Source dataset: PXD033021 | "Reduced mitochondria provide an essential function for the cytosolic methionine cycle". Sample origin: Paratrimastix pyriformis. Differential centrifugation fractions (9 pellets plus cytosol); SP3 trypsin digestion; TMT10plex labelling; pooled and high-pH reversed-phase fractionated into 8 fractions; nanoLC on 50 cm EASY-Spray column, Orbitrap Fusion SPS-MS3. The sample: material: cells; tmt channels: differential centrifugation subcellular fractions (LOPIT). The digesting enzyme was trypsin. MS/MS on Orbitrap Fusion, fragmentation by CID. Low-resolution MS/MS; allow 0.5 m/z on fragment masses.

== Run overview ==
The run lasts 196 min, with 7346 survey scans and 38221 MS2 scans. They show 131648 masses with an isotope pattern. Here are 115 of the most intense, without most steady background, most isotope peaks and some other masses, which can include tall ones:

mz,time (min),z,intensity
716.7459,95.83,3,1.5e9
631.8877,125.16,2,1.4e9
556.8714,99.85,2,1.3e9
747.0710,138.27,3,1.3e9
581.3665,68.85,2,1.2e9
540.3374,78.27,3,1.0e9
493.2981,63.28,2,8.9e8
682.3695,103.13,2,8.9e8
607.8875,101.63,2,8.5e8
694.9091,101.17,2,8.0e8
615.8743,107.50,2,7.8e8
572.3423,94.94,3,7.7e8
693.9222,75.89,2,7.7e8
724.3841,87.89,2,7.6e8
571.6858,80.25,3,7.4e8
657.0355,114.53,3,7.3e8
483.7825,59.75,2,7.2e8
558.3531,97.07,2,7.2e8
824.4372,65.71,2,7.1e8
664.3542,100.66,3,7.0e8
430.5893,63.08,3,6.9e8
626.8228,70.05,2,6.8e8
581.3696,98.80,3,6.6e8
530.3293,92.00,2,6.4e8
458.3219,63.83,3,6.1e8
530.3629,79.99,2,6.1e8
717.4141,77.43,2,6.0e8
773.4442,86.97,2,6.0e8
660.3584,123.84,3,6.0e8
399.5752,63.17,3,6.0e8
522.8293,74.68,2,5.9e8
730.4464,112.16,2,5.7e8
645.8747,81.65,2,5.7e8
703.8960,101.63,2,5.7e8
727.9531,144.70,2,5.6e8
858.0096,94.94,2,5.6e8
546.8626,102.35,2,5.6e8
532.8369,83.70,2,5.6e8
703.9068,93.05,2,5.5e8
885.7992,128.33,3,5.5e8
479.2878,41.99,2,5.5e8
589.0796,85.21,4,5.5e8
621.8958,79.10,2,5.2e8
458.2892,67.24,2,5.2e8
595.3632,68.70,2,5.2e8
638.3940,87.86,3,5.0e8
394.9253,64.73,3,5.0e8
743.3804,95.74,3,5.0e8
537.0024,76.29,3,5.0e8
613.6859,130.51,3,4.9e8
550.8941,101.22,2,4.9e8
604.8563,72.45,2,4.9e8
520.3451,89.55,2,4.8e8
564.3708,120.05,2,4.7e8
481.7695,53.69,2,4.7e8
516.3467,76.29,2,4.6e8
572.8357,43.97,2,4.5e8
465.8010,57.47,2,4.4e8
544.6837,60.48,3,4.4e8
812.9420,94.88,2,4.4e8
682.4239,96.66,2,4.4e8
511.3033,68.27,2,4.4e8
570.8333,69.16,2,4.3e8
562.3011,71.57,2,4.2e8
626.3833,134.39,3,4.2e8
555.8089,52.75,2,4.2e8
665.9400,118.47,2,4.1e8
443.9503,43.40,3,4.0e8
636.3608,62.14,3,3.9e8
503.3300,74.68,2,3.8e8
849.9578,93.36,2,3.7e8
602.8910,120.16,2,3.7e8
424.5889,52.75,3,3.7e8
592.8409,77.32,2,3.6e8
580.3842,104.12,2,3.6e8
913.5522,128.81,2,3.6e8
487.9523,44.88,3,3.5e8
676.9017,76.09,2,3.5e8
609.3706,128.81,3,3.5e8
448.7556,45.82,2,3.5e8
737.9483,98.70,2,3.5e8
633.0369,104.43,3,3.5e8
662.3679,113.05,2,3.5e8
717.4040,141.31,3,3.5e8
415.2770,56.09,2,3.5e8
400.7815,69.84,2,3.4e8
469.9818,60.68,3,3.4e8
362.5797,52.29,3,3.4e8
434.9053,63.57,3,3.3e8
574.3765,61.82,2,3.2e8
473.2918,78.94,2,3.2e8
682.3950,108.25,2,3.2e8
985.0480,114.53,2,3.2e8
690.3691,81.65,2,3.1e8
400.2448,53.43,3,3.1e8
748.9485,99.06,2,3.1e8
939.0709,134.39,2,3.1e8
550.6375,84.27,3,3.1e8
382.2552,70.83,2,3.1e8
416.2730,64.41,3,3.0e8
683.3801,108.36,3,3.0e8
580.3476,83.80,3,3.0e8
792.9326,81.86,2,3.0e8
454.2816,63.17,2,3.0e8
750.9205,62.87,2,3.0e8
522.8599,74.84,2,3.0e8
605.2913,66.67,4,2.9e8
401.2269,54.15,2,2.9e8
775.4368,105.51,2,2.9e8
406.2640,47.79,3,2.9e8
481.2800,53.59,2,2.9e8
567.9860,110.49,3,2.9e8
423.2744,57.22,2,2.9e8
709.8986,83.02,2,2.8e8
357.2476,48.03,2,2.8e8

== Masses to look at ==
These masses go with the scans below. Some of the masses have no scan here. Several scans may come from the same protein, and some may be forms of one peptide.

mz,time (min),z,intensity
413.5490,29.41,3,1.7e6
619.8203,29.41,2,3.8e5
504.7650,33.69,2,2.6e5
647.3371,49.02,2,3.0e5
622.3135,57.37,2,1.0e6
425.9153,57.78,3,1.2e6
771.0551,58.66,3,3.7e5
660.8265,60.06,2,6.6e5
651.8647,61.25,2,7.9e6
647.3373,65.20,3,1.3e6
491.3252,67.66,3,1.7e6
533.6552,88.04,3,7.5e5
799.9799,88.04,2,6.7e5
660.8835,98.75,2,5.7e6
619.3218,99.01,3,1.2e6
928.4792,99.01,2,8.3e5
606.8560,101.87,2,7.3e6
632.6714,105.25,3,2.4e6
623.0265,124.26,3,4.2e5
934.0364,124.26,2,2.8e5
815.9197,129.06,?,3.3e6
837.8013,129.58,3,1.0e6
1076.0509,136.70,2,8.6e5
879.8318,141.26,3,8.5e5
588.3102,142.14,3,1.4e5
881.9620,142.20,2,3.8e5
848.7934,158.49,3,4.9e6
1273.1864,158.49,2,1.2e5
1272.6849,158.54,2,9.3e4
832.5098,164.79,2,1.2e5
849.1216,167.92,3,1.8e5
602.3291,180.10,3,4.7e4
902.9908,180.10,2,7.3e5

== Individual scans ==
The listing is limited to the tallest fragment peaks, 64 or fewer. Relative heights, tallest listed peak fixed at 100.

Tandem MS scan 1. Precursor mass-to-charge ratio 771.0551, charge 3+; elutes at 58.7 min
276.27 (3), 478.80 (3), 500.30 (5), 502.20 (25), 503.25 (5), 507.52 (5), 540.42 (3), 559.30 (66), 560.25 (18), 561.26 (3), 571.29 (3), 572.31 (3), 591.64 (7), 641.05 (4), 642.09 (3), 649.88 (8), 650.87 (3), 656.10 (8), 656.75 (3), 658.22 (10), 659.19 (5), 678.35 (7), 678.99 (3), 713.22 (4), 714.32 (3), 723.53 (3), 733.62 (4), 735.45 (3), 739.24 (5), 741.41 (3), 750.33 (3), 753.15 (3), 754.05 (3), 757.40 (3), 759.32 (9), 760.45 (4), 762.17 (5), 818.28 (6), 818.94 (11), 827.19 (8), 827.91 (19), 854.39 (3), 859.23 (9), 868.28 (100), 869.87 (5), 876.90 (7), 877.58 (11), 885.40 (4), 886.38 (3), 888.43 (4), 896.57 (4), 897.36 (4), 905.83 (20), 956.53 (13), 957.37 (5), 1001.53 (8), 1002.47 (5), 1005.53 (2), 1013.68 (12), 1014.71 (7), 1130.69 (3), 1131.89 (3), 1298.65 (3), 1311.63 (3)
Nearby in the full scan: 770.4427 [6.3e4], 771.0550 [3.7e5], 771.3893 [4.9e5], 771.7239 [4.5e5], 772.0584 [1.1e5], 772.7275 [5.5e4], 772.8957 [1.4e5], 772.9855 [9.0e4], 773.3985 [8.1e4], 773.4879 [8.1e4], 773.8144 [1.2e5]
Fragment matches: y2+ (276.27), b3+ (500.30), y4+ (502.20), y4+ M+1 (503.25), y5+ (559.30), y5+ M+1 (560.25), b4+ (571.29), y13++ (649.88), y6+ (658.22), y6+ M+1 (659.19), y14++ (678.35), y7-H2O+ (741.41), b6+ (757.40), y7+ (759.32), y7+ M+1 (760.45), b16++ or y17-NH3++ (827.19), b17-H2O++ (868.28), b7+ (885.40), b7+ M+1 (886.38), b18++ (905.83), b8+ (956.53), b8+ M+1 (957.37), y10+ (1001.53), y10+ M+1 (1002.47), b9+ (1013.68), b9+ M+1 (1014.71), y11+ (1130.69), y13+ (1298.65)
Top candidate: (tmt)-QAAAADQAGPAEGGQTVGPETR (99%)
From: DmX protein 2 (PAPYR_9463, A0ABQ8UBZ1)

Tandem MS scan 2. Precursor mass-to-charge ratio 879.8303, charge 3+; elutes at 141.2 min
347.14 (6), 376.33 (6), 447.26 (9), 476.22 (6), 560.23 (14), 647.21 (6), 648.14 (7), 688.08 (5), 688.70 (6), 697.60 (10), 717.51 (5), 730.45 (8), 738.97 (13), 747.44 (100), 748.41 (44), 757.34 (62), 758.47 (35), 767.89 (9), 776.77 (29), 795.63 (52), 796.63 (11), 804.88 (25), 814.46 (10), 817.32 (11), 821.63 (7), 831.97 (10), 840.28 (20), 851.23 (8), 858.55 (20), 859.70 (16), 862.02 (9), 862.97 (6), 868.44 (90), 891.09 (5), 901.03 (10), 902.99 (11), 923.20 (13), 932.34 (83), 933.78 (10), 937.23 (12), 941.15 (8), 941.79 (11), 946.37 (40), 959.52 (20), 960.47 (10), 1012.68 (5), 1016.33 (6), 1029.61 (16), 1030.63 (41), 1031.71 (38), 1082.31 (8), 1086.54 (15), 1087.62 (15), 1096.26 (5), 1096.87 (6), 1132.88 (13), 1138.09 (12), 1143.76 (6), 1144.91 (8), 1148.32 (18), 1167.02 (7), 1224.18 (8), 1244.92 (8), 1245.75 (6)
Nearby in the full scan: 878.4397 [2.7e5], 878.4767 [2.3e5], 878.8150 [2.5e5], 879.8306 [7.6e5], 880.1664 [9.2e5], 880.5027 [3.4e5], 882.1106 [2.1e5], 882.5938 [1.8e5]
Fragment matches: y4+ (476.22), b12++ (697.60), b13-H2O++ (738.97), b5+ (747.44), b5+ M+1 (748.41), y7+ (757.34), y7+ M+1 (758.47), y15++ (776.77), b14-H2O++ (795.63), y16++ or b14++ (804.88), b15++ (840.28), y8+ (858.55), b17-H2O++ (932.34), y19-H2O++ (937.23), b17++ (941.15), y19++ (946.37), y9+ (959.52), y9+ M+1 (960.47), b8+ (1029.61), y10+ (1030.63), b9+ (1086.54), y11+ (1143.76)
Top candidate: (tmt)-SPSFVPGQGPPLTIATTPALTSLR (99%)
From: DmX protein 2 (PAPYR_9463, A0ABQ8UBZ1)

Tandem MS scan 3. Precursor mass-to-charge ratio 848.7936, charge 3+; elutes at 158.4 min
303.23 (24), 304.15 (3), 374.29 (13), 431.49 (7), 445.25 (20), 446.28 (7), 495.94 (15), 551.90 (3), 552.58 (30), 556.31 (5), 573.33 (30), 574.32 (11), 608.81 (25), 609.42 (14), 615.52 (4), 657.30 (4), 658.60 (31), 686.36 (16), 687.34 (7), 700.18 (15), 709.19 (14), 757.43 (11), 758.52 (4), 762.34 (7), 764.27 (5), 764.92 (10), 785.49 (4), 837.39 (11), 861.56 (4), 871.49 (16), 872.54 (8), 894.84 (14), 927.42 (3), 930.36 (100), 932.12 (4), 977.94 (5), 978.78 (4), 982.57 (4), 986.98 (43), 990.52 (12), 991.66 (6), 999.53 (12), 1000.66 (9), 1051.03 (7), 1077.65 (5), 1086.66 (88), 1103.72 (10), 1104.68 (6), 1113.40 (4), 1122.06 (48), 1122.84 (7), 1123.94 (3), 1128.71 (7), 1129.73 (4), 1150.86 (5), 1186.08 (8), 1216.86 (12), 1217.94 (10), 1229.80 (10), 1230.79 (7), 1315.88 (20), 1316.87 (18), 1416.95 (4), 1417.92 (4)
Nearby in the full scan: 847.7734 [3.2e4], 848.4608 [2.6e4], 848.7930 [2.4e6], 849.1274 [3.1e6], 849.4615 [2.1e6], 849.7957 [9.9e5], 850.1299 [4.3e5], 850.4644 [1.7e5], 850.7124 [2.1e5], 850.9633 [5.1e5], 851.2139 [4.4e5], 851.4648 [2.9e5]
Fragment matches: y3+ (303.23), y4+ (374.29), y5+ (445.25), y5+ M+1 (446.28), b7++ (495.94), y6+ (573.33), y6+ M+1 (574.32), b9++ (608.81), b10++ (658.60), y7+ (686.36), y7+ M+1 (687.34), b11-H2O++ (700.18), b11++ (709.19), y8+ (757.43), y8+ M+1 (758.52), b5+ (762.34), b13++ (837.39), b6+ (861.56), y9+ (871.49), y9+ M+1 (872.54), b14++ (894.84), b15++ (930.36), y10-NH3+ (982.57), b16++ (986.98), b7+ (990.52), b7+ M+1 (991.66), y10+ (999.53), y10+ M+1 (1000.66), b8+ (1103.72), b8+ M+1 (1104.68), y11+ (1128.71), y11+ M+1 (1129.73), b10+ (1315.88), b10+ M+1 (1316.87), b11+ (1416.95), b11+ M+1 (1417.92)
Top candidate: (tmt)-AEANFVELLVTEQNAIQAAGAR (99%)
From: Twinfilin (PAPYR_4858, A0ABQ8UPP7)

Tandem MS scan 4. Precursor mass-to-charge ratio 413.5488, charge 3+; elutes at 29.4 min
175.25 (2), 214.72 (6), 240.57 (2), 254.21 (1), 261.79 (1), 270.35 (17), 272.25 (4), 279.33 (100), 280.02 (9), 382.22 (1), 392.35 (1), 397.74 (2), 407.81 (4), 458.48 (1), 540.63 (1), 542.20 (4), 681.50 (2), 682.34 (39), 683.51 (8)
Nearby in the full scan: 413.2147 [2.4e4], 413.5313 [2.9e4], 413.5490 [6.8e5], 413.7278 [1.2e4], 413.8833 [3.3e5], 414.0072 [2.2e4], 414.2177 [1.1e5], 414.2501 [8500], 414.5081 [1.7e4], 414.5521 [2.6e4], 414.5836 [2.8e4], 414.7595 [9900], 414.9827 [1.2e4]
Fragment matches: y3++ (214.72), y4-H2O++ (270.35), y2+ (272.25), y4++ (279.33), parent-H2O+++ (407.81), b4+ (682.34), b4+ M+1 (683.51)
Top candidate: (tmt)-YSSDERPR (99%)
From: RRM domain-containing protein (PAPYR_2033, A0ABQ8UUN9)

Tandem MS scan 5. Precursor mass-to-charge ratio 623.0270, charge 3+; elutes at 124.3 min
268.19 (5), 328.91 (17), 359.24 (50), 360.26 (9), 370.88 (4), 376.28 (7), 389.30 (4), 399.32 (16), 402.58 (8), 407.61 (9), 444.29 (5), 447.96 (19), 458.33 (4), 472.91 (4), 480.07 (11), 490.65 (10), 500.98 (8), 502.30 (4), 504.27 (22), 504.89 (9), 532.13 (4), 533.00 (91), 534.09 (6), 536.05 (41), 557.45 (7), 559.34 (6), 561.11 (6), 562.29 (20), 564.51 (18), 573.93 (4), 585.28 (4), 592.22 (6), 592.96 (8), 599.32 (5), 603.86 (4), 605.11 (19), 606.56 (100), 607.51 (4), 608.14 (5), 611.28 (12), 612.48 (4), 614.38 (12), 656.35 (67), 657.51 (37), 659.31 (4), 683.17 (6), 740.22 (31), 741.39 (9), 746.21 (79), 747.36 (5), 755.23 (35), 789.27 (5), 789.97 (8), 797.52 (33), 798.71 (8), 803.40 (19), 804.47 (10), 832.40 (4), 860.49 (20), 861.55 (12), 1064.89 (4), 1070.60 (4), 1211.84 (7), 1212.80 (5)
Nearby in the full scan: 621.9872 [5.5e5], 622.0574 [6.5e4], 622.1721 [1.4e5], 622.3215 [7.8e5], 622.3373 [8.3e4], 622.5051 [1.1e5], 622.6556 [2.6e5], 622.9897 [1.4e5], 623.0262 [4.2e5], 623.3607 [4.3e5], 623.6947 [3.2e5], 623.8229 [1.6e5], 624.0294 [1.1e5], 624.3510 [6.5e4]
Fragment matches: y6++ (328.91), y3+ (359.24), y3+ M+1 (360.26), b7++ (399.32), b8++ (447.96), y4+ (458.33), b9++ (504.27), b10++ (533.00), y10++ (536.05), y5+ (559.34), y11++ (564.51), b11++ (606.56), y6+ (656.35), y6+ M+1 (657.51), b14-H2O++ (746.21), b14++ (755.23), b7+ (797.52), b7+ M+1 (798.71), y7+ (803.40), y7+ M+1 (804.47), y8+ (860.49), y8+ M+1 (861.55), y10+ (1070.60), b11+ (1211.84), b11+ M+1 (1212.80)
Top candidate: (tmt)-TAGPALGPLGFPTVPSR (99%)
From: DmX protein 2 (PAPYR_9463, A0ABQ8UBZ1)

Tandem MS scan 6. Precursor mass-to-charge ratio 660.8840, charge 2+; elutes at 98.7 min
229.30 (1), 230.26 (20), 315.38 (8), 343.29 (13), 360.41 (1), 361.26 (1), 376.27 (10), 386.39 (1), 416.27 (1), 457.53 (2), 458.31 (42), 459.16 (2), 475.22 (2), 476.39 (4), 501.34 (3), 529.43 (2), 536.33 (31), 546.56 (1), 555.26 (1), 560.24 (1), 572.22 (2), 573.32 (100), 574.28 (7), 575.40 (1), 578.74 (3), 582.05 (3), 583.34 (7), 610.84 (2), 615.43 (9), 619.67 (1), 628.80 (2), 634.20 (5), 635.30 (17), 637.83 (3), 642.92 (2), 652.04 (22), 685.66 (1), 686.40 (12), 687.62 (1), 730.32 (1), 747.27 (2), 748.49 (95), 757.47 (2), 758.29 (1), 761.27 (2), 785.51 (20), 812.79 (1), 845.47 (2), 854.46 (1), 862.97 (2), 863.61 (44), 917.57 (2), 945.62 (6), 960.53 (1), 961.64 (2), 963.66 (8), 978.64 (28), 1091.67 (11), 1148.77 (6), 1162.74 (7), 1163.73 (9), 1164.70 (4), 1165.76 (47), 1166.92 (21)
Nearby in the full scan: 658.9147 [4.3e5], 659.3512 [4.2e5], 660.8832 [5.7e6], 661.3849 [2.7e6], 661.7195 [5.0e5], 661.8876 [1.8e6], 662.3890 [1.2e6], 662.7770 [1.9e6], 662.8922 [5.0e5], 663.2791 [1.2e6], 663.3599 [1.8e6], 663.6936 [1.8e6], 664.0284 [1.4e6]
Fragment matches: a1+ (315.38), b1+ (343.29), y1+ (376.27), b2+ (458.31), b2+ M+1 (459.16), y2+ (536.33), b3+ (573.32), b3+ M+1 (574.28), y3+ (635.30), parent-H2O++ (652.04), b4+ (686.40), y4+ (748.49), a5+ (757.47), b5+ (785.51), y5+ (863.61), b6+ (945.62), y6+ (978.64)
Top candidate: (tmt)-IDDLVC(cam)K(tmt) (99%)
From: Importin subunit alpha (PAPYR_3162, A0ABQ8UMY3)

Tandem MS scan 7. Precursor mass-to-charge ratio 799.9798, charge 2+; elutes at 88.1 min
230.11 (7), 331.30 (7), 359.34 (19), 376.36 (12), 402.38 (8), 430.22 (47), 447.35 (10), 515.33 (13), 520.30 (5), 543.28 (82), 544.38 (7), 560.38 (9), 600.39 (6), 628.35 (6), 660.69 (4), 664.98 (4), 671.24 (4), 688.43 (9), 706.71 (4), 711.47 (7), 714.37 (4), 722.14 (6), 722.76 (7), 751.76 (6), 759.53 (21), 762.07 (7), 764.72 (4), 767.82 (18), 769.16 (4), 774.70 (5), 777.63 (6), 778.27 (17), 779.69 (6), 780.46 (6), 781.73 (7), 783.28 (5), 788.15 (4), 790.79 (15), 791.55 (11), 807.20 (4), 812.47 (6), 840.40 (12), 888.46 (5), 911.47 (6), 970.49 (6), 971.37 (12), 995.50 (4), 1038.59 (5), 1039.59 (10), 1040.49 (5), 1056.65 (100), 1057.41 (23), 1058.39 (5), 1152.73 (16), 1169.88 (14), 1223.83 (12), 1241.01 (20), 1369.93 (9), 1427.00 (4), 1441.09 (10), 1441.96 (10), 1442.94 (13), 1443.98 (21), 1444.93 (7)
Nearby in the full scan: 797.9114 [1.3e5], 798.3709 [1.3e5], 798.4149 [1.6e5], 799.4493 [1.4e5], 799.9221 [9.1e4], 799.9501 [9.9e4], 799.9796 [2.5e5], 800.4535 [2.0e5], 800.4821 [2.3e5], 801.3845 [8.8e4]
Fragment matches: a1+ (331.30), b1+ (359.34), y1+ (376.36), a2+ (402.38), b2+ (430.22), y2+ (447.35), a3+ (515.33), b3+ (543.28), b3+ M+1 (544.38), y3+ (560.38), y4+ (688.43), b5+ (711.47), y5+ (759.53), parent-H2O++ (790.79), a6+ (812.47), b6+ (840.40), y6+ (888.46), b7+ (911.47), y8-H2O+ (1038.59), b8+ (1039.59), b8+ M+1 (1040.49), y8+ (1056.65), b9+ (1152.73), y9+ (1169.88), b10+ or y10-NH3+ (1223.83), y10+ (1241.01)
Top candidate: (tmt)-EALPAEAQIAK(tmt) (99%)
From: Twinfilin (PAPYR_4858, A0ABQ8UPP7)

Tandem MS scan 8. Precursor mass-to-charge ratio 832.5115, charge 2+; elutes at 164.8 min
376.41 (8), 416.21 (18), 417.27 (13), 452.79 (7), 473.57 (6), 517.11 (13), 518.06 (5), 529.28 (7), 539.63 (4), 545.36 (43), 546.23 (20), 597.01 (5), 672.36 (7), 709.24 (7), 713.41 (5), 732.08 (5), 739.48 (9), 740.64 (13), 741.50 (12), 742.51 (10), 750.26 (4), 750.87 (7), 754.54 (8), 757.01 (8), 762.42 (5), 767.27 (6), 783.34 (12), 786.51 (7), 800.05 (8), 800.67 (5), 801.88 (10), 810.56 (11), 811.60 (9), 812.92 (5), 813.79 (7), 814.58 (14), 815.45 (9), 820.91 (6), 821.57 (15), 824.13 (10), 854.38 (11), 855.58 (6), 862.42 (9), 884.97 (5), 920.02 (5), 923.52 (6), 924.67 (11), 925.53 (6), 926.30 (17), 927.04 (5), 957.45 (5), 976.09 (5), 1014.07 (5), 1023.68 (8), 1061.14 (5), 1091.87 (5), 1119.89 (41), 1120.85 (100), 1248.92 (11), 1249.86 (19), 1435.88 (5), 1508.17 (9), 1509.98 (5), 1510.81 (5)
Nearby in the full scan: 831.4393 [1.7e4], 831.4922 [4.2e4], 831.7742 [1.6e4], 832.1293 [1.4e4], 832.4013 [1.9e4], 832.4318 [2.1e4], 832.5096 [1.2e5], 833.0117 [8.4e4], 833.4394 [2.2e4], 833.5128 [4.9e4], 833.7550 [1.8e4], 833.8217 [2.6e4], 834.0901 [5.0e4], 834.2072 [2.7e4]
Fragment matches: b1+ (416.21), y5+ (529.28), b2+ (545.36), b2+ M+1 (546.23), a4+ (713.41), y7+ (739.48), y8+ (810.56), b5+ (854.38), y9+ (923.52), y11+ (1119.89), y12+ (1248.92)
Top candidate: (tmt)-WEPVLAPLGALLR (95%)
From: DmX protein 2 (PAPYR_9463, A0ABQ8UBZ1)

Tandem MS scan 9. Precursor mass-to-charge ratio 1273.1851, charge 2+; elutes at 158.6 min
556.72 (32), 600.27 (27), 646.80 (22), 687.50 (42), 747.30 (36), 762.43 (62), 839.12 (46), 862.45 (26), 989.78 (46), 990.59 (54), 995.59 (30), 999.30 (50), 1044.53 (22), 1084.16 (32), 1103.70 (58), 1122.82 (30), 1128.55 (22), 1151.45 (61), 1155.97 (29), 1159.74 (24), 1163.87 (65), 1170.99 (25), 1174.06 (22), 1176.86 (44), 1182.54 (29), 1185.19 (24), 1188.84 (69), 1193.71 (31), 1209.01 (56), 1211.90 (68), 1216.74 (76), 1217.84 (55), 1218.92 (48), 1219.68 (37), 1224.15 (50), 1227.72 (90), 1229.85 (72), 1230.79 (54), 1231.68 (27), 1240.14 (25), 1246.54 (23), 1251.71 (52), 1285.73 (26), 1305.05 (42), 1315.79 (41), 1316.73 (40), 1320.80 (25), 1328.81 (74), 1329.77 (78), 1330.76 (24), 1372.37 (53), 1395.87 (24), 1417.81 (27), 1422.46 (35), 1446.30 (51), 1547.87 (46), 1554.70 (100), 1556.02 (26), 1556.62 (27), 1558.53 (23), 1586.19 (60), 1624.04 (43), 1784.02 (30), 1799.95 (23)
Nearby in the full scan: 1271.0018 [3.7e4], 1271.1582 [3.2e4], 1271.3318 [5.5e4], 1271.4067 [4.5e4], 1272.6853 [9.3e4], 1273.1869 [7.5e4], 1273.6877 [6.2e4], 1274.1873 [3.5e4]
Fragment matches: b5+ (762.43), b7+ (990.59), b8+ (1103.70), y21++ (1122.82), y11+ (1128.55), b9+ (1216.74), b9+ M+1 (1217.84), y12+ (1229.85), y12+ M+1 (1230.79), b10+ (1315.79), b10+ M+1 (1316.73), y13+ (1328.81), y13+ M+1 (1329.77)
Top candidate: (tmt)-AEANFVELLVTEQNAIQAAGAR isolated at M+1 (90%)
From: Twinfilin (PAPYR_4858, A0ABQ8UPP7)

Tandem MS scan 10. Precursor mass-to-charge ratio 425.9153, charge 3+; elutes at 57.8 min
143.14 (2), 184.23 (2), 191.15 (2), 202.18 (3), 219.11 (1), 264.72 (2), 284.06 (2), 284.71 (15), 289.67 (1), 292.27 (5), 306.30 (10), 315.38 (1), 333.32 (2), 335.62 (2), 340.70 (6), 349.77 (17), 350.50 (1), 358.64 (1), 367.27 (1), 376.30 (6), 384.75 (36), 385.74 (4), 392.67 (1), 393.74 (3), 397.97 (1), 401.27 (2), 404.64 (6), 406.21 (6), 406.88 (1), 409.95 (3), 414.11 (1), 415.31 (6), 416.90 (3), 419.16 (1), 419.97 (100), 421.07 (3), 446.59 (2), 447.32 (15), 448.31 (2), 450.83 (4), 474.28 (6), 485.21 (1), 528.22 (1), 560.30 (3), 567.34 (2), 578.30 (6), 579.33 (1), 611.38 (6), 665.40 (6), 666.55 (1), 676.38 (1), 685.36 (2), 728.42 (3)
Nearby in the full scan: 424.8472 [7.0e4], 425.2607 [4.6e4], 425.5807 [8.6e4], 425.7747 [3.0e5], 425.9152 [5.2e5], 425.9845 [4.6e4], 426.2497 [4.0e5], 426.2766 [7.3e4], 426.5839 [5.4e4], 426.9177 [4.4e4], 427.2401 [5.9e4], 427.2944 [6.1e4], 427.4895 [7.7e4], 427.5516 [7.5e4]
Fragment matches: b3++ (306.30), b4-H2O++ (340.70), b4++ (349.77), y1+ (376.30), b5++ (415.31), parent-H2O+++ (419.97), y2+ (447.32), y2+ M+1 (448.31), b6++ (450.83), b2+ (474.28), y3-H2O+ (560.30), y3+ (578.30), y3+ M+1 (579.33), b3+ (611.38), y4+ (665.40), y4+ M+1 (666.55)
Top candidate: (tmt)-MLHSMAK(tmt) (95%)
From: Twinfilin (PAPYR_4858, A0ABQ8UPP7)

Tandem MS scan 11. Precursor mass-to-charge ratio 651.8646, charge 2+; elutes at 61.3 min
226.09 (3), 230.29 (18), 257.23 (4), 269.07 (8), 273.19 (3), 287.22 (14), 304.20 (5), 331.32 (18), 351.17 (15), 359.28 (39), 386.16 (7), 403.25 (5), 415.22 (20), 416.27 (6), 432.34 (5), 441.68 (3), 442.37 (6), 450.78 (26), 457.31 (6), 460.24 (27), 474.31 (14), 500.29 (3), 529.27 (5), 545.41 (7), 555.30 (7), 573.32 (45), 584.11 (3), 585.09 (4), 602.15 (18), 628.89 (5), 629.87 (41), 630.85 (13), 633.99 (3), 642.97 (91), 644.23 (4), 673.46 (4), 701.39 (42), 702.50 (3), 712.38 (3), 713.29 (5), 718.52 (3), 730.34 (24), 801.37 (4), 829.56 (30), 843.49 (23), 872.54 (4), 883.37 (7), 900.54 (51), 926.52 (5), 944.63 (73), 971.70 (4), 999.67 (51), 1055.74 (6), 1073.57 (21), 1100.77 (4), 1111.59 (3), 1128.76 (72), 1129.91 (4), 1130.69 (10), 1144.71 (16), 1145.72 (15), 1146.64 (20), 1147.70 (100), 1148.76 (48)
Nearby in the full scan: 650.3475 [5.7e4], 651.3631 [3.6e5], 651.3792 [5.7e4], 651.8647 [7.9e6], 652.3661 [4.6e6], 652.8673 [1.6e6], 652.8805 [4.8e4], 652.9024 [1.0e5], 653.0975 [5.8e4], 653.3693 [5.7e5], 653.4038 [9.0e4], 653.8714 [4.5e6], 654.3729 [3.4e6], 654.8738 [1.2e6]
Fragment matches: y2-NH3+ (287.22), y2+ (304.20), a1+ (331.32), b1+ (359.28), y3-NH3+ (386.16), y3+ (403.25), a2+ (432.34), b2-H2O+ (442.37), y4-NH3+ (457.31), b2+ (460.24), y4+ (474.31), a3+ (545.41), b3-H2O+ (555.30), b3+ (573.32), y5+ (602.15), parent-H2O++ (642.97), a4+ (673.46), b4+ (701.39), b4+ M+1 (702.50), y6-H2O+ (712.38), y6-NH3+ (713.29), y6+ (730.34), b5+ (829.56), y7+ (843.49), a6+ (872.54), b6-NH3+ (883.37), b6+ (900.54), y8-H2O+ (926.52), y8+ (944.63), b7+ (999.67), b8-NH3+ (1111.59), b8+ (1128.76), b8+ M+1 (1129.91)
Top candidate: (tmt)-ETIQQAVER (99%)
From: Importin subunit alpha (PAPYR_3162, A0ABQ8UMY3)

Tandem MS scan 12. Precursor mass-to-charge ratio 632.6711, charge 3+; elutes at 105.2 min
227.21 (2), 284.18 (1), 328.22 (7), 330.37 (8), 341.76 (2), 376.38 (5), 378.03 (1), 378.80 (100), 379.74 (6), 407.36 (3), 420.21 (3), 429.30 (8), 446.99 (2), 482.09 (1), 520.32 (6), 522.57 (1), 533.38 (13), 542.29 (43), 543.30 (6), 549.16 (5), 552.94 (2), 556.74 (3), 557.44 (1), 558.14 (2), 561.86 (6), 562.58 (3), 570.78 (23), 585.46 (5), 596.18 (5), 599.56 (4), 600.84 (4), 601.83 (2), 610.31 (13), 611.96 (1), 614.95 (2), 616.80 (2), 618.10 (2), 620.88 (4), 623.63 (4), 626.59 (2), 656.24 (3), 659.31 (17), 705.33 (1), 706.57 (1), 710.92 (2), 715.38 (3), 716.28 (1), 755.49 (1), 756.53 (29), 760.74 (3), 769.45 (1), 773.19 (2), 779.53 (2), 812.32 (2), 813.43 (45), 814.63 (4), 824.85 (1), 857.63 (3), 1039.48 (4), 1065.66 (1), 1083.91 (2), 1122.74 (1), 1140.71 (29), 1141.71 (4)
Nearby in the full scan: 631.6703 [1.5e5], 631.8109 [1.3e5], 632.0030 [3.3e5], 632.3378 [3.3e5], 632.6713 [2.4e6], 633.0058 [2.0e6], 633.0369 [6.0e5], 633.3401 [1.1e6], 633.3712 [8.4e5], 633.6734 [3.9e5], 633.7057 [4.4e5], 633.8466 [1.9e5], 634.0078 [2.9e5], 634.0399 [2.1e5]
Fragment matches: y3++ (330.37), y1+ (376.38), y4++ (378.80), y5++ (429.30), b7++ (520.32), y7-H2O++ (533.38), y7++ (542.29), b8-H2O++ (561.86), b8++ (570.78), b3+ (585.46), b9-H2O++ (610.31), y3+ (659.31), y4+ (756.53), b5+ (813.43), b5+ M+1 (814.63), y5+ (857.63), b7+ (1039.48), b8+ (1140.71), b8+ M+1 (1141.71)
Top candidate: (tmt)-EPEPMPETPPWK(tmt) (99%)
From: RRM domain-containing protein (PAPYR_2033, A0ABQ8UUN9)

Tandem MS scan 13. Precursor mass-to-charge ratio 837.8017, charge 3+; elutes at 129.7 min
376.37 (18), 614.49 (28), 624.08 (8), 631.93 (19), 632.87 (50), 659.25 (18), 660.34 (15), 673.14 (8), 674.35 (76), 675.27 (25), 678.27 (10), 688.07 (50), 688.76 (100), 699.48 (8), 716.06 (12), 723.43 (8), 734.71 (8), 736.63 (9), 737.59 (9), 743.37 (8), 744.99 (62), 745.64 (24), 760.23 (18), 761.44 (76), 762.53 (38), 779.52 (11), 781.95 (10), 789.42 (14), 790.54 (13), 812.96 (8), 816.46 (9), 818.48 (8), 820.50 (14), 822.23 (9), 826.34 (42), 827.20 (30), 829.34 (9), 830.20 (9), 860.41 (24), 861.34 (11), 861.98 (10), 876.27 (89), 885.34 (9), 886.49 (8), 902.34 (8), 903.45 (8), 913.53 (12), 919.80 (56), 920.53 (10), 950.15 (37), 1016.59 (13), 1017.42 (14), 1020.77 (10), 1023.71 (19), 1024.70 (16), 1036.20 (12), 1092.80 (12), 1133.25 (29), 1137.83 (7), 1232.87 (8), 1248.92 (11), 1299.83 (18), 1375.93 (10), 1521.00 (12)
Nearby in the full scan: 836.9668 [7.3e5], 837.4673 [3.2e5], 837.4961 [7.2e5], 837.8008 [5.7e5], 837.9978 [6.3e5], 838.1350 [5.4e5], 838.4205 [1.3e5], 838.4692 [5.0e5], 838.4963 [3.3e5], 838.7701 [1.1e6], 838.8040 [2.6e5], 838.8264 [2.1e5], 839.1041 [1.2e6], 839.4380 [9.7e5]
Fragment matches: y1+ (376.37), b9++ (631.93), y4+ (674.35), y4+ M+1 (675.27), b10++ (688.76), b4+ (699.48), y11-H2O++ (737.59), y5-H2O+ (743.37), b11++ (744.99), y5+ (761.44), y5+ M+1 (762.53), b12++ (826.34), y6+ (860.41), y6+ M+1 (861.34), b13++ (876.27), b14++ (919.80), y16++ (1020.77), y7+ (1023.71), b10+ (1375.93)
Top candidate: (tmt)-ELNIGTYQNIIYVSPSNK(tmt) (90%)
From: 5'-AMP-activated protein kinase subunit gamma-2 (PAPYR_9635, A0ABQ8U7W1)

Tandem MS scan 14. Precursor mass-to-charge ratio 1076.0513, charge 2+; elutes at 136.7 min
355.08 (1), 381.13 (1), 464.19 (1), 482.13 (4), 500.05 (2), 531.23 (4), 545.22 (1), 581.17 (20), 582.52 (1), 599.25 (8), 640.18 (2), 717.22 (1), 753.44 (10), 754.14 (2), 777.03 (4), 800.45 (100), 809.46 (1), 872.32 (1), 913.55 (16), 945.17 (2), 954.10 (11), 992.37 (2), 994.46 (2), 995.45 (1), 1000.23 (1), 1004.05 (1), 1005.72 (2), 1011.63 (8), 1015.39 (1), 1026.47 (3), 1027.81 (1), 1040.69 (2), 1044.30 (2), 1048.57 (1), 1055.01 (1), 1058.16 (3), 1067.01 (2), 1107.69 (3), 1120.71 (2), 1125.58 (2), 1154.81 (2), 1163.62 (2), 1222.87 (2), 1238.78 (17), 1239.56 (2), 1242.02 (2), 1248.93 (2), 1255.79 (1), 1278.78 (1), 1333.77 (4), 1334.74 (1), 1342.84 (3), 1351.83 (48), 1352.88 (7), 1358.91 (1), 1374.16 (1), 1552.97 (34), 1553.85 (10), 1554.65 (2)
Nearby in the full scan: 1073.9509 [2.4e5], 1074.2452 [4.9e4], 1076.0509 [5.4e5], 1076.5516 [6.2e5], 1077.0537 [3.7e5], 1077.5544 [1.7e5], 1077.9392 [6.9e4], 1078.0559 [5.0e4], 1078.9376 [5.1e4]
Fragment matches: b5-H2O+ (482.13), b5+ (500.05), y4+ (531.23), b6-H2O+ (581.17), b6+ (599.25), y14++ (777.03), y7+ (800.45), y8+ (913.55), y18++ (954.10), y19++ (1011.63), y9+ (1026.47), parent-H2O++ (1067.01), b11-H2O+ (1107.69), b11+ (1125.58), y10+ (1154.81), b12+ (1238.78), b13-H2O+ (1333.77), y12+ (1342.84), b13+ (1351.83), b13+ M+1 (1352.88), y14+ (1552.97), y14+ M+1 (1553.85)
Top candidate: (ac)-SDPGTVPLSTQLLPGDQEVR (99%)
From: Transmembrane protein (PAPYR_7479, A0ABQ8UFN6)

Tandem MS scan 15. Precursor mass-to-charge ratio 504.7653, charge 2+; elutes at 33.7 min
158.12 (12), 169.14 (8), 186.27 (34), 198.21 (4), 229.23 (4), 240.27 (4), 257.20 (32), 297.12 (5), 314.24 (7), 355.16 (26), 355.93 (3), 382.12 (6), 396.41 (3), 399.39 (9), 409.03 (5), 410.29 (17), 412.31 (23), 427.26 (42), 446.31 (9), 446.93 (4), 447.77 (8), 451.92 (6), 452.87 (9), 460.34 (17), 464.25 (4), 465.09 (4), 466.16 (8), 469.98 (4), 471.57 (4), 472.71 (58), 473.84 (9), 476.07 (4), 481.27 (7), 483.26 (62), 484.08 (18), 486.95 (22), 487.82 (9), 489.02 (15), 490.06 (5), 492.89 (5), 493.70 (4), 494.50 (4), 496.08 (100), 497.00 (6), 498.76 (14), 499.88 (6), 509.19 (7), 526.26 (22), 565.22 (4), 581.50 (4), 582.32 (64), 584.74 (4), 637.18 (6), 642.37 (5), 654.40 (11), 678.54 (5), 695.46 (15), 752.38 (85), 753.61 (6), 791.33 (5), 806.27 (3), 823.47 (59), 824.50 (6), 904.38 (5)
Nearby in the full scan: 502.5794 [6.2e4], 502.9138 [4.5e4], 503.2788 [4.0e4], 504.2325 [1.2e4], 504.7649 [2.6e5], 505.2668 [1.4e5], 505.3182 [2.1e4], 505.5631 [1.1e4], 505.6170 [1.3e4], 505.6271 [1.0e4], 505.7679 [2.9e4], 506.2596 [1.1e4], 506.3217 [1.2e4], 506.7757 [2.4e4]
Fragment matches: -
Top candidate: no reliable match

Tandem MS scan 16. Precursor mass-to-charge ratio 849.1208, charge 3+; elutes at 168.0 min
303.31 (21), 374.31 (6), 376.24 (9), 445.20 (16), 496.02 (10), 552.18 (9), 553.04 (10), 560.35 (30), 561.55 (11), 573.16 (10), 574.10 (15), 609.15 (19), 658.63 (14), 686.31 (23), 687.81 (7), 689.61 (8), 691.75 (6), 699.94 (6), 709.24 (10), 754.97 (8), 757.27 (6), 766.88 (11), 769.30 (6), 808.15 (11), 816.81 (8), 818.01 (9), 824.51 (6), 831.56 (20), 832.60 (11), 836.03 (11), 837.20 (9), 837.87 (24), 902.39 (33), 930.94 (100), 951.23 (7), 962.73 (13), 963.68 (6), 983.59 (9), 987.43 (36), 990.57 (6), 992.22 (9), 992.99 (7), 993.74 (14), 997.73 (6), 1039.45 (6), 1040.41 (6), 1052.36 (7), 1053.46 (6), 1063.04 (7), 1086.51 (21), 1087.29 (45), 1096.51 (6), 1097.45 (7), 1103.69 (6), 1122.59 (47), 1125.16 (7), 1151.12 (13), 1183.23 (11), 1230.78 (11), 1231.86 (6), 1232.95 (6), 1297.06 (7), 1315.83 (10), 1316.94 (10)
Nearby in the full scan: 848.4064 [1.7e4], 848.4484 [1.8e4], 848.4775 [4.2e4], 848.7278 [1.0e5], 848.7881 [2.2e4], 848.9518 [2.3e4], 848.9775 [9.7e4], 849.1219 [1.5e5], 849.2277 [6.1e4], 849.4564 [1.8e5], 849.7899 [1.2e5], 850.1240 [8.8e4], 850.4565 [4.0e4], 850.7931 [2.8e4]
Against scan 3, the neutral mass is about 0.98 Da heavier. Shared peaks include that scan's b13++, b16++, y3+, y4+, y5+, y6+, y7+ and y8+.
Fragment matches: y3+ (303.31), y4+ (374.31), y5+ (445.20), b7++ (496.02), y6+ (573.16), y7+ (686.31), b11-H2O++ (699.94), b11++ (709.24), y8+ (757.27), b13++ (837.87), b15++ (930.94), y10-NH3+ (983.59), b16++ (987.43), b7+ (990.57), b18++ or b8-NH3+ (1086.51), b8+ (1103.69), b19++ (1122.59), y12+ (1230.78), y12+ M+1 (1231.86), b10+ (1315.83)
Top candidate: (tmt)-AEANFVELLVTEQ(deam)NAIQAAGAR (65%); alternatively (tmt)-AEANFVELLVTEQN(deam)AIQAAGAR (25%)
Positional isomers that this scan does not fully resolve.
From: Twinfilin (PAPYR_4858, A0ABQ8UPP7)

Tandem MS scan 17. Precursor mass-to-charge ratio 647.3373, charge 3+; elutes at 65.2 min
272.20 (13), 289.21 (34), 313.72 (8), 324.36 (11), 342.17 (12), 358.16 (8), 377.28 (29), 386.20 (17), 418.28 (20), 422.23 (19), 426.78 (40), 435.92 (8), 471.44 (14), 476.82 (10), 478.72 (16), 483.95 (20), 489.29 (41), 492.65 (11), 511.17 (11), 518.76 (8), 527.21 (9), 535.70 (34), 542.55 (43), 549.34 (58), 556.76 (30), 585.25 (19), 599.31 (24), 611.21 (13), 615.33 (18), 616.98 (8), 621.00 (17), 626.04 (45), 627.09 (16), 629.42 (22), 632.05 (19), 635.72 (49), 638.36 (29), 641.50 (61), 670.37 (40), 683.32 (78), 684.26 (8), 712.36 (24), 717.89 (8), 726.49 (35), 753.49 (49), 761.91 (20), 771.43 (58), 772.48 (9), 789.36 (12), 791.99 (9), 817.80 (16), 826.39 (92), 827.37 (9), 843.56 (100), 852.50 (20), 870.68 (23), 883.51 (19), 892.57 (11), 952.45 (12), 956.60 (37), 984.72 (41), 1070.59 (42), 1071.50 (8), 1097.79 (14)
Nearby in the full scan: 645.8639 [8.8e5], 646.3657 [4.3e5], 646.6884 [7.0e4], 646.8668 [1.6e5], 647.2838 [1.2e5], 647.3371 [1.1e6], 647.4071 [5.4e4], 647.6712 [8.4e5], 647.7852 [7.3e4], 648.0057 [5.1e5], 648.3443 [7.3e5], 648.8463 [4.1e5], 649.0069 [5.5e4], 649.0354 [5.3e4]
Fragment matches: y2+ (289.21), y5++ or y8-H2O+++ (313.72), y6++ (342.17), b1+ (358.16), y3+ (418.28), y7++ (422.23), b2+ (471.44), y8++ (478.72), b8-H2O++ (483.95), y4+ (489.29), y9++ (535.70), b3+ (542.55), b9++ (549.34), y10++ (585.25), b4+ (599.31), b10++ (629.42), y11++ (635.72), parent-H2O+++ (641.50), b5+ (670.37), y6+ (683.32), y6+ M+1 (684.26), b12++ (726.49), b13++ (761.91), b6+ (771.43), b6+ M+1 (772.48), y15++ (791.99), b14++ (826.39), y7+ (843.56), b7-H2O+ (852.50), b7+ (870.68), b15++ (883.51), y8+ (956.60), b8+ (984.72), y9+ (1070.59), y9+ M+1 (1071.50), b9+ (1097.79)
Top candidate: (tmt)-QLAGATVNLC(cam)GHAENR (99%)
From: Importin subunit alpha (PAPYR_3162, A0ABQ8UMY3)

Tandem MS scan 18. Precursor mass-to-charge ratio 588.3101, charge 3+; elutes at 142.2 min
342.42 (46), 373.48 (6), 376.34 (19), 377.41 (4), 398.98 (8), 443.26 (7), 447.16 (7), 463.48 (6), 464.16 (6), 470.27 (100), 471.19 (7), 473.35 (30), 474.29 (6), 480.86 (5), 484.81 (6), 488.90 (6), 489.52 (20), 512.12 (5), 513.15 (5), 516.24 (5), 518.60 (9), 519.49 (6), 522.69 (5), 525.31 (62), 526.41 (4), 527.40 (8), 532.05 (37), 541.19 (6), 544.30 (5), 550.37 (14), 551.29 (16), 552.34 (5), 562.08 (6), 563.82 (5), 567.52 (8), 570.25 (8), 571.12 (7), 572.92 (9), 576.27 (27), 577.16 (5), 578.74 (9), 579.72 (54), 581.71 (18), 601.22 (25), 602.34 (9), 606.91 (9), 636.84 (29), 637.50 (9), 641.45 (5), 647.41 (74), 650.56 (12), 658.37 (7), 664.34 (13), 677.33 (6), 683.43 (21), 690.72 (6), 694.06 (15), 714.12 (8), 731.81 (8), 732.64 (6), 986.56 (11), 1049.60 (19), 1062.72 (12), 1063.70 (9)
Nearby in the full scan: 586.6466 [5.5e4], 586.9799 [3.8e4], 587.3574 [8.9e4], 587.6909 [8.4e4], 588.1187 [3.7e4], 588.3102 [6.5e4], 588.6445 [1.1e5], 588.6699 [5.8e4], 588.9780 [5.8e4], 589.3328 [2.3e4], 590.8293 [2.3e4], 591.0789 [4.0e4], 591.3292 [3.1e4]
Fragment matches: b2+ (443.26), y4+ (470.27), y4+ M+1 (471.19), b7++ (525.31), b8-H2O++ (572.92), b8++ (581.71), y5+ (601.22), y5+ M+1 (602.34), b9++ (647.41), b4+ (677.33), b7+ (1049.60)
Top candidate: (tmt)-NVSFWDALMPPTR (90%)
From: DmX protein 2 (PAPYR_9463, A0ABQ8UBZ1)

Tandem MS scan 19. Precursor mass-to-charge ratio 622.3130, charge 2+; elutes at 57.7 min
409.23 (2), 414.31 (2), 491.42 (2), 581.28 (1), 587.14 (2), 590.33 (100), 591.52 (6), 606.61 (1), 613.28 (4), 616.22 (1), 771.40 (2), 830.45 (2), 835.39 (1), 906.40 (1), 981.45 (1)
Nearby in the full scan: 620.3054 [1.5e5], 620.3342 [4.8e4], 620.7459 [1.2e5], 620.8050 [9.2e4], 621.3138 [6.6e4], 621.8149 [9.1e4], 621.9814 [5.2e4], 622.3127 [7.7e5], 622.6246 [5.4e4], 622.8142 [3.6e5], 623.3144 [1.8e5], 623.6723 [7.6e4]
Fragment matches: y3+ (409.23), parent-H2O++ (613.28), b5+ (835.39), b6+ (906.40)
Top candidate: (tmt)-ESLM(ox)EAYR (55%)
From: dihydropyrimidinase (PAPYR_8362, A0ABQ8UDF3), if the peptide is right

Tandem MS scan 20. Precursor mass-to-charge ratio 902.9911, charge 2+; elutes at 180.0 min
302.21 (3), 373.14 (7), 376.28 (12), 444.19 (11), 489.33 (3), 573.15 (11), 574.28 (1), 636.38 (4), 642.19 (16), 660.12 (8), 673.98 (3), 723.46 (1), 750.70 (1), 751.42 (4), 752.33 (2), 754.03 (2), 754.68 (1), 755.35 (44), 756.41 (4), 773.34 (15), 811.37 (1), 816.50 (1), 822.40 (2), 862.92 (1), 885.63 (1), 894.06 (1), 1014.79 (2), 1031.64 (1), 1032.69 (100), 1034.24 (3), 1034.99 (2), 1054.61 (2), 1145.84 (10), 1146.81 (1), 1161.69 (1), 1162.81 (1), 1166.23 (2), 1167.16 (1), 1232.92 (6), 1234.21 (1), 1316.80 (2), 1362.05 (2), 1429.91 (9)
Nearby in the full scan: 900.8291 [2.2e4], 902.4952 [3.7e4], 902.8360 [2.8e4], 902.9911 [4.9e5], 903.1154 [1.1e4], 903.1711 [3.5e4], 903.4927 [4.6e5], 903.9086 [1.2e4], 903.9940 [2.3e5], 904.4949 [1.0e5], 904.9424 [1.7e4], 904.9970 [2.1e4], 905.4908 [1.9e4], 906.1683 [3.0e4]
Fragment matches: b2+ (302.21), b3+ (373.14), y1+ (376.28), b4+ (444.19), y2+ (489.33), b5+ (573.15), b5+ M+1 (574.28), y3+ (636.38), b6-H2O+ (642.19), b6+ (660.12), y4+ (751.42), y4+ M+1 (752.33), b7-H2O+ (755.35), b7+ (773.34), y5+ (822.40), y7-H2O+ (1014.79), y7+ (1032.69), y8+ (1145.84), y8+ M+1 (1146.81), y9+ (1232.92), b12+ (1316.80), b13+ (1429.91)
Top candidate: (ac)-MQAAESLPIADFLK(tmt) (99%)
From: 5'-AMP-activated protein kinase subunit gamma-2 (PAPYR_9635, A0ABQ8U7W1)

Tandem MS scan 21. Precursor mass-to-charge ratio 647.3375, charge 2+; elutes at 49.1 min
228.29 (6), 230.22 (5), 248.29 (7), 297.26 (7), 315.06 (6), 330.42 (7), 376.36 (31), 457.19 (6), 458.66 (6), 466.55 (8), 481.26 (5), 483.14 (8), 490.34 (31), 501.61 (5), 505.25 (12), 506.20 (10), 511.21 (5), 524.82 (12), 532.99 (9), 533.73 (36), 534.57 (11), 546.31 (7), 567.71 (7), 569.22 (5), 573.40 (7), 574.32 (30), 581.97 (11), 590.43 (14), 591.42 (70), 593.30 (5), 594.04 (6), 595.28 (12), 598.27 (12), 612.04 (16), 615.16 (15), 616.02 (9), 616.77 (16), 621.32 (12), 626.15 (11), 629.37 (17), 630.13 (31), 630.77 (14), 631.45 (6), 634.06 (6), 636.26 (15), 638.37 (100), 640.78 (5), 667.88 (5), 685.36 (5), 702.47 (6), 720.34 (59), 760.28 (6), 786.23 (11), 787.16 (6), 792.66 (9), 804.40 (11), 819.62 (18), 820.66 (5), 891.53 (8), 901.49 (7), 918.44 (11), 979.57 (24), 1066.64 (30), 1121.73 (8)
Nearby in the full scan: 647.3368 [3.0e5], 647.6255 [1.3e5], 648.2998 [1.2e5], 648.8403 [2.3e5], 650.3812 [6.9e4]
Fragment matches: b2+ (228.29), b3-H2O+ (297.26), y1+ (376.36), b4-H2O+ (457.19), y2+ (490.34), y7-H2O++ (524.82), y7++ (533.73), a5+ (546.31), y3-H2O+ (573.40), b5+ (574.32), y8++ (590.43), y3+ (591.42), parent-H2O++ (638.37), b6-H2O+ (685.36), y4-H2O+ (702.47), y4+ (720.34), b7+ (804.40), y5+ (819.62), y5+ M+1 (820.66), b8-NH3+ (901.49), b8+ (918.44), y6+ (979.57), y7+ (1066.64)
Top candidate: NLSC(cam)VETNK(tmt) (99%)
From: Importin subunit alpha (PAPYR_3162, A0ABQ8UMY3)

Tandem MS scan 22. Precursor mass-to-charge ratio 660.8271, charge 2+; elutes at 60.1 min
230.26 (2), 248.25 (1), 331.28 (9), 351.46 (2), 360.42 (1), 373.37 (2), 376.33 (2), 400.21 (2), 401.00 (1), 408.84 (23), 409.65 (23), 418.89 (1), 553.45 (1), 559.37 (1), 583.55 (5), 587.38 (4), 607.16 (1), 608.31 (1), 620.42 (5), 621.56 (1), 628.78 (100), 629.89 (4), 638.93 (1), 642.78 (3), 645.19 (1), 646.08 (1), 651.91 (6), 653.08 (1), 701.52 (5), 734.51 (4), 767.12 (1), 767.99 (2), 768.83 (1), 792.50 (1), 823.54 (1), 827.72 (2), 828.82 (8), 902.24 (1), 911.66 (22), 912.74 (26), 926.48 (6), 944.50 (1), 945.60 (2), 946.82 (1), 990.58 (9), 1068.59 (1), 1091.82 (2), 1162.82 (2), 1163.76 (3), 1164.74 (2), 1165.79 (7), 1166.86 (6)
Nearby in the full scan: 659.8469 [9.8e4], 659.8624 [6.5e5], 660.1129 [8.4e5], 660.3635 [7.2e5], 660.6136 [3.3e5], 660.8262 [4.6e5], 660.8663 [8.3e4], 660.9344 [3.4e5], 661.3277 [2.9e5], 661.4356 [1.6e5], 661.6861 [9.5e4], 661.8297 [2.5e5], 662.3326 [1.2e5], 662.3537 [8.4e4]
Fragment matches: y3+ (331.28), parent-H2O++ (651.91), y8-H2O+ (926.48), b6+ (990.58)
Top candidate: (tmt)-M(ox)YTAYDGVR (90%)
From: dihydropyrimidinase (PAPYR_8362, A0ABQ8UDF3)

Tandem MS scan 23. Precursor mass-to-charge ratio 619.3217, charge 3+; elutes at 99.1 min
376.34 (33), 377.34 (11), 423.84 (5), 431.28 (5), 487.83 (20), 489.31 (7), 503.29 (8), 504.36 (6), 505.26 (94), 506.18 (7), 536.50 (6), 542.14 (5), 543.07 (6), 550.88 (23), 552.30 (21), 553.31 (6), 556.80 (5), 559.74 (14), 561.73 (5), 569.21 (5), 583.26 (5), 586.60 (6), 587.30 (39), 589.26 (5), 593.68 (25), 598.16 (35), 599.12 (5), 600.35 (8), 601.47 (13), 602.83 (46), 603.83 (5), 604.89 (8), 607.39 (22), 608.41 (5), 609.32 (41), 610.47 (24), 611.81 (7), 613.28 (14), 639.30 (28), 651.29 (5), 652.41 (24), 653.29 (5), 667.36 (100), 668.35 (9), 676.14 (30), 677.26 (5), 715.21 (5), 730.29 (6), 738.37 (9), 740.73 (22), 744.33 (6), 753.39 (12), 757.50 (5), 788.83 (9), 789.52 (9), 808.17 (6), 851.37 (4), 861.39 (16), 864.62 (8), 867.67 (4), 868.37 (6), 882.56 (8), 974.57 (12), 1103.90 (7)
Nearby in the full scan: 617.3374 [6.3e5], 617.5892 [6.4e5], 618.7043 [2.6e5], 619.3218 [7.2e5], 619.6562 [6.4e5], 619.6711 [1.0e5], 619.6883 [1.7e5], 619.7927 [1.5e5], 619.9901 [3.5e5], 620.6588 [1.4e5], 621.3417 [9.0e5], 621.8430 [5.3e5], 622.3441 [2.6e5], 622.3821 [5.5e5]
Fragment matches: y1+ (376.34), y1+ M+1 (377.34), b5++ (431.28), b6++ (487.83), y2+ (505.26), y2+ M+1 (506.18), b7++ (552.30), b3-H2O+ (583.26), b3+ (601.47), b8++ (602.83), y3+ (652.41), y3+ M+1 (653.29), b9-H2O++ (667.36), b9++ (676.14), b4+ (730.29), b10++ or y10-H2O++ (740.73), y4+ (753.39), b5+ (861.39), y5+ (882.56), b6+ (974.57)
Top candidate: (tmt)-EQNEMIETFEK(tmt) (99%)
From: Cation diffusion facilitator 1 (PAPYR_4865, A0ABQ8UJA6)

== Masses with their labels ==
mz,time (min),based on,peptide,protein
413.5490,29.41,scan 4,(tmt)-YSSDERPR,RRM domain-containing protein (A0ABQ8UUN9)
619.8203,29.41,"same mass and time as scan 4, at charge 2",(tmt)-YSSDERPR,RRM domain-containing protein (A0ABQ8UUN9)
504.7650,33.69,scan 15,unassigned,-
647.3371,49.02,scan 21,NLSC(cam)VETNK(tmt),Importin subunit alpha (A0ABQ8UMY3)
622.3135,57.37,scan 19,(tmt)-ESLM(ox)EAYR (uncertain),"dihydropyrimidinase (A0ABQ8UDF3), if the peptide is right"
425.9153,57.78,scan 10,(tmt)-MLHSMAK(tmt),Twinfilin (A0ABQ8UPP7)
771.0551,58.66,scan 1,(tmt)-QAAAADQAGPAEGGQTVGPETR,DmX protein 2 (A0ABQ8UBZ1)
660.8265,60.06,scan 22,(tmt)-M(ox)YTAYDGVR,dihydropyrimidinase (A0ABQ8UDF3)
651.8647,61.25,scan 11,(tmt)-ETIQQAVER,Importin subunit alpha (A0ABQ8UMY3)
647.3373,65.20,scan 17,(tmt)-QLAGATVNLC(cam)GHAENR,Importin subunit alpha (A0ABQ8UMY3)
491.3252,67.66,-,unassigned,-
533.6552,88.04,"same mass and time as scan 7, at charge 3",(tmt)-EALPAEAQIAK(tmt),Twinfilin (A0ABQ8UPP7)
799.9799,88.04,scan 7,(tmt)-EALPAEAQIAK(tmt),Twinfilin (A0ABQ8UPP7)
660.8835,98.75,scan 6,(tmt)-IDDLVC(cam)K(tmt),Importin subunit alpha (A0ABQ8UMY3)
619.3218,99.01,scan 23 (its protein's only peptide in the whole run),(tmt)-EQNEMIETFEK(tmt),Cation diffusion facilitator 1 (A0ABQ8UJA6) (rests on one peptide)
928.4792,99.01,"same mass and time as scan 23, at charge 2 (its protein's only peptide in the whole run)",(tmt)-EQNEMIETFEK(tmt),Cation diffusion facilitator 1 (A0ABQ8UJA6) (rests on one peptide)
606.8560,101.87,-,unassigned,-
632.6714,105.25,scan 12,(tmt)-EPEPMPETPPWK(tmt),RRM domain-containing protein (A0ABQ8UUN9)
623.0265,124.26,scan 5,(tmt)-TAGPALGPLGFPTVPSR,DmX protein 2 (A0ABQ8UBZ1)
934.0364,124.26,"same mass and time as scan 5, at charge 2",(tmt)-TAGPALGPLGFPTVPSR,DmX protein 2 (A0ABQ8UBZ1)
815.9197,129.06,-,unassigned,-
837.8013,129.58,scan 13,(tmt)-ELNIGTYQNIIYVSPSNK(tmt),5'-AMP-activated protein kinase subunit gamma-2 (A0ABQ8U7W1)
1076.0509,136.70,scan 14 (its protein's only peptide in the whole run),(ac)-SDPGTVPLSTQLLPGDQEVR,Transmembrane protein (A0ABQ8UFN6) (rests on one peptide)
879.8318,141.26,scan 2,(tmt)-SPSFVPGQGPPLTIATTPALTSLR,DmX protein 2 (A0ABQ8UBZ1)
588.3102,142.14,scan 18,(tmt)-NVSFWDALMPPTR,DmX protein 2 (A0ABQ8UBZ1)
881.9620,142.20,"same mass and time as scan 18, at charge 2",(tmt)-NVSFWDALMPPTR,DmX protein 2 (A0ABQ8UBZ1)
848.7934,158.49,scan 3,(tmt)-AEANFVELLVTEQNAIQAAGAR,Twinfilin (A0ABQ8UPP7)
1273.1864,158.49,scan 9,(tmt)-AEANFVELLVTEQNAIQAAGAR isolated at M+1,Twinfilin (A0ABQ8UPP7)
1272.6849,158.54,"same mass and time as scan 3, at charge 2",(tmt)-AEANFVELLVTEQNAIQAAGAR,Twinfilin (A0ABQ8UPP7)
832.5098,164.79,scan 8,(tmt)-WEPVLAPLGALLR,DmX protein 2 (A0ABQ8UBZ1)
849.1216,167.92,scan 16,(tmt)-AEANFVELLVTEQ(deam)NAIQAAGAR (site uncertain),Twinfilin (A0ABQ8UPP7)
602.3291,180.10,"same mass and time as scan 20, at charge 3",(ac)-MQAAESLPIADFLK(tmt),5'-AMP-activated protein kinase subunit gamma-2 (A0ABQ8U7W1)
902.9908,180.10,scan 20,(ac)-MQAAESLPIADFLK(tmt),5'-AMP-activated protein kinase subunit gamma-2 (A0ABQ8U7W1)

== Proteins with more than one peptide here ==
- Scans 1, 2, 5, 8 and 18: 5 peptides of DmX protein 2 (PAPYR_9463, A0ABQ8UBZ1). These scans cover residues 452-468, 1776-1797, 2784-2796, 3503-3526 and 3763-3775 of its 3948 residues.
- Scans 3, 7, 9, 10 and 16: 3 peptides of Twinfilin (PAPYR_4858, A0ABQ8UPP7). These scans cover residues 177-198, 300-306 and 315-325 of its 427 residues.
- Scans 4 and 12: 2 peptides of RRM domain-containing protein (PAPYR_2033, A0ABQ8UUN9). These scans cover residues 142-149 and 156-167 of its 281 residues.
- Scans 6, 11, 17 and 21: 4 peptides of Importin subunit alpha (PAPYR_3162, A0ABQ8UMY3). These scans cover residues 17-25, 311-319, 395-410 and 484-490 of its 513 residues.
- Scans 13 and 20: 2 peptides of 5'-AMP-activated protein kinase subunit gamma-2 (PAPYR_9635, A0ABQ8U7W1). These scans cover residues 1-14 and 197-214 of its 338 residues.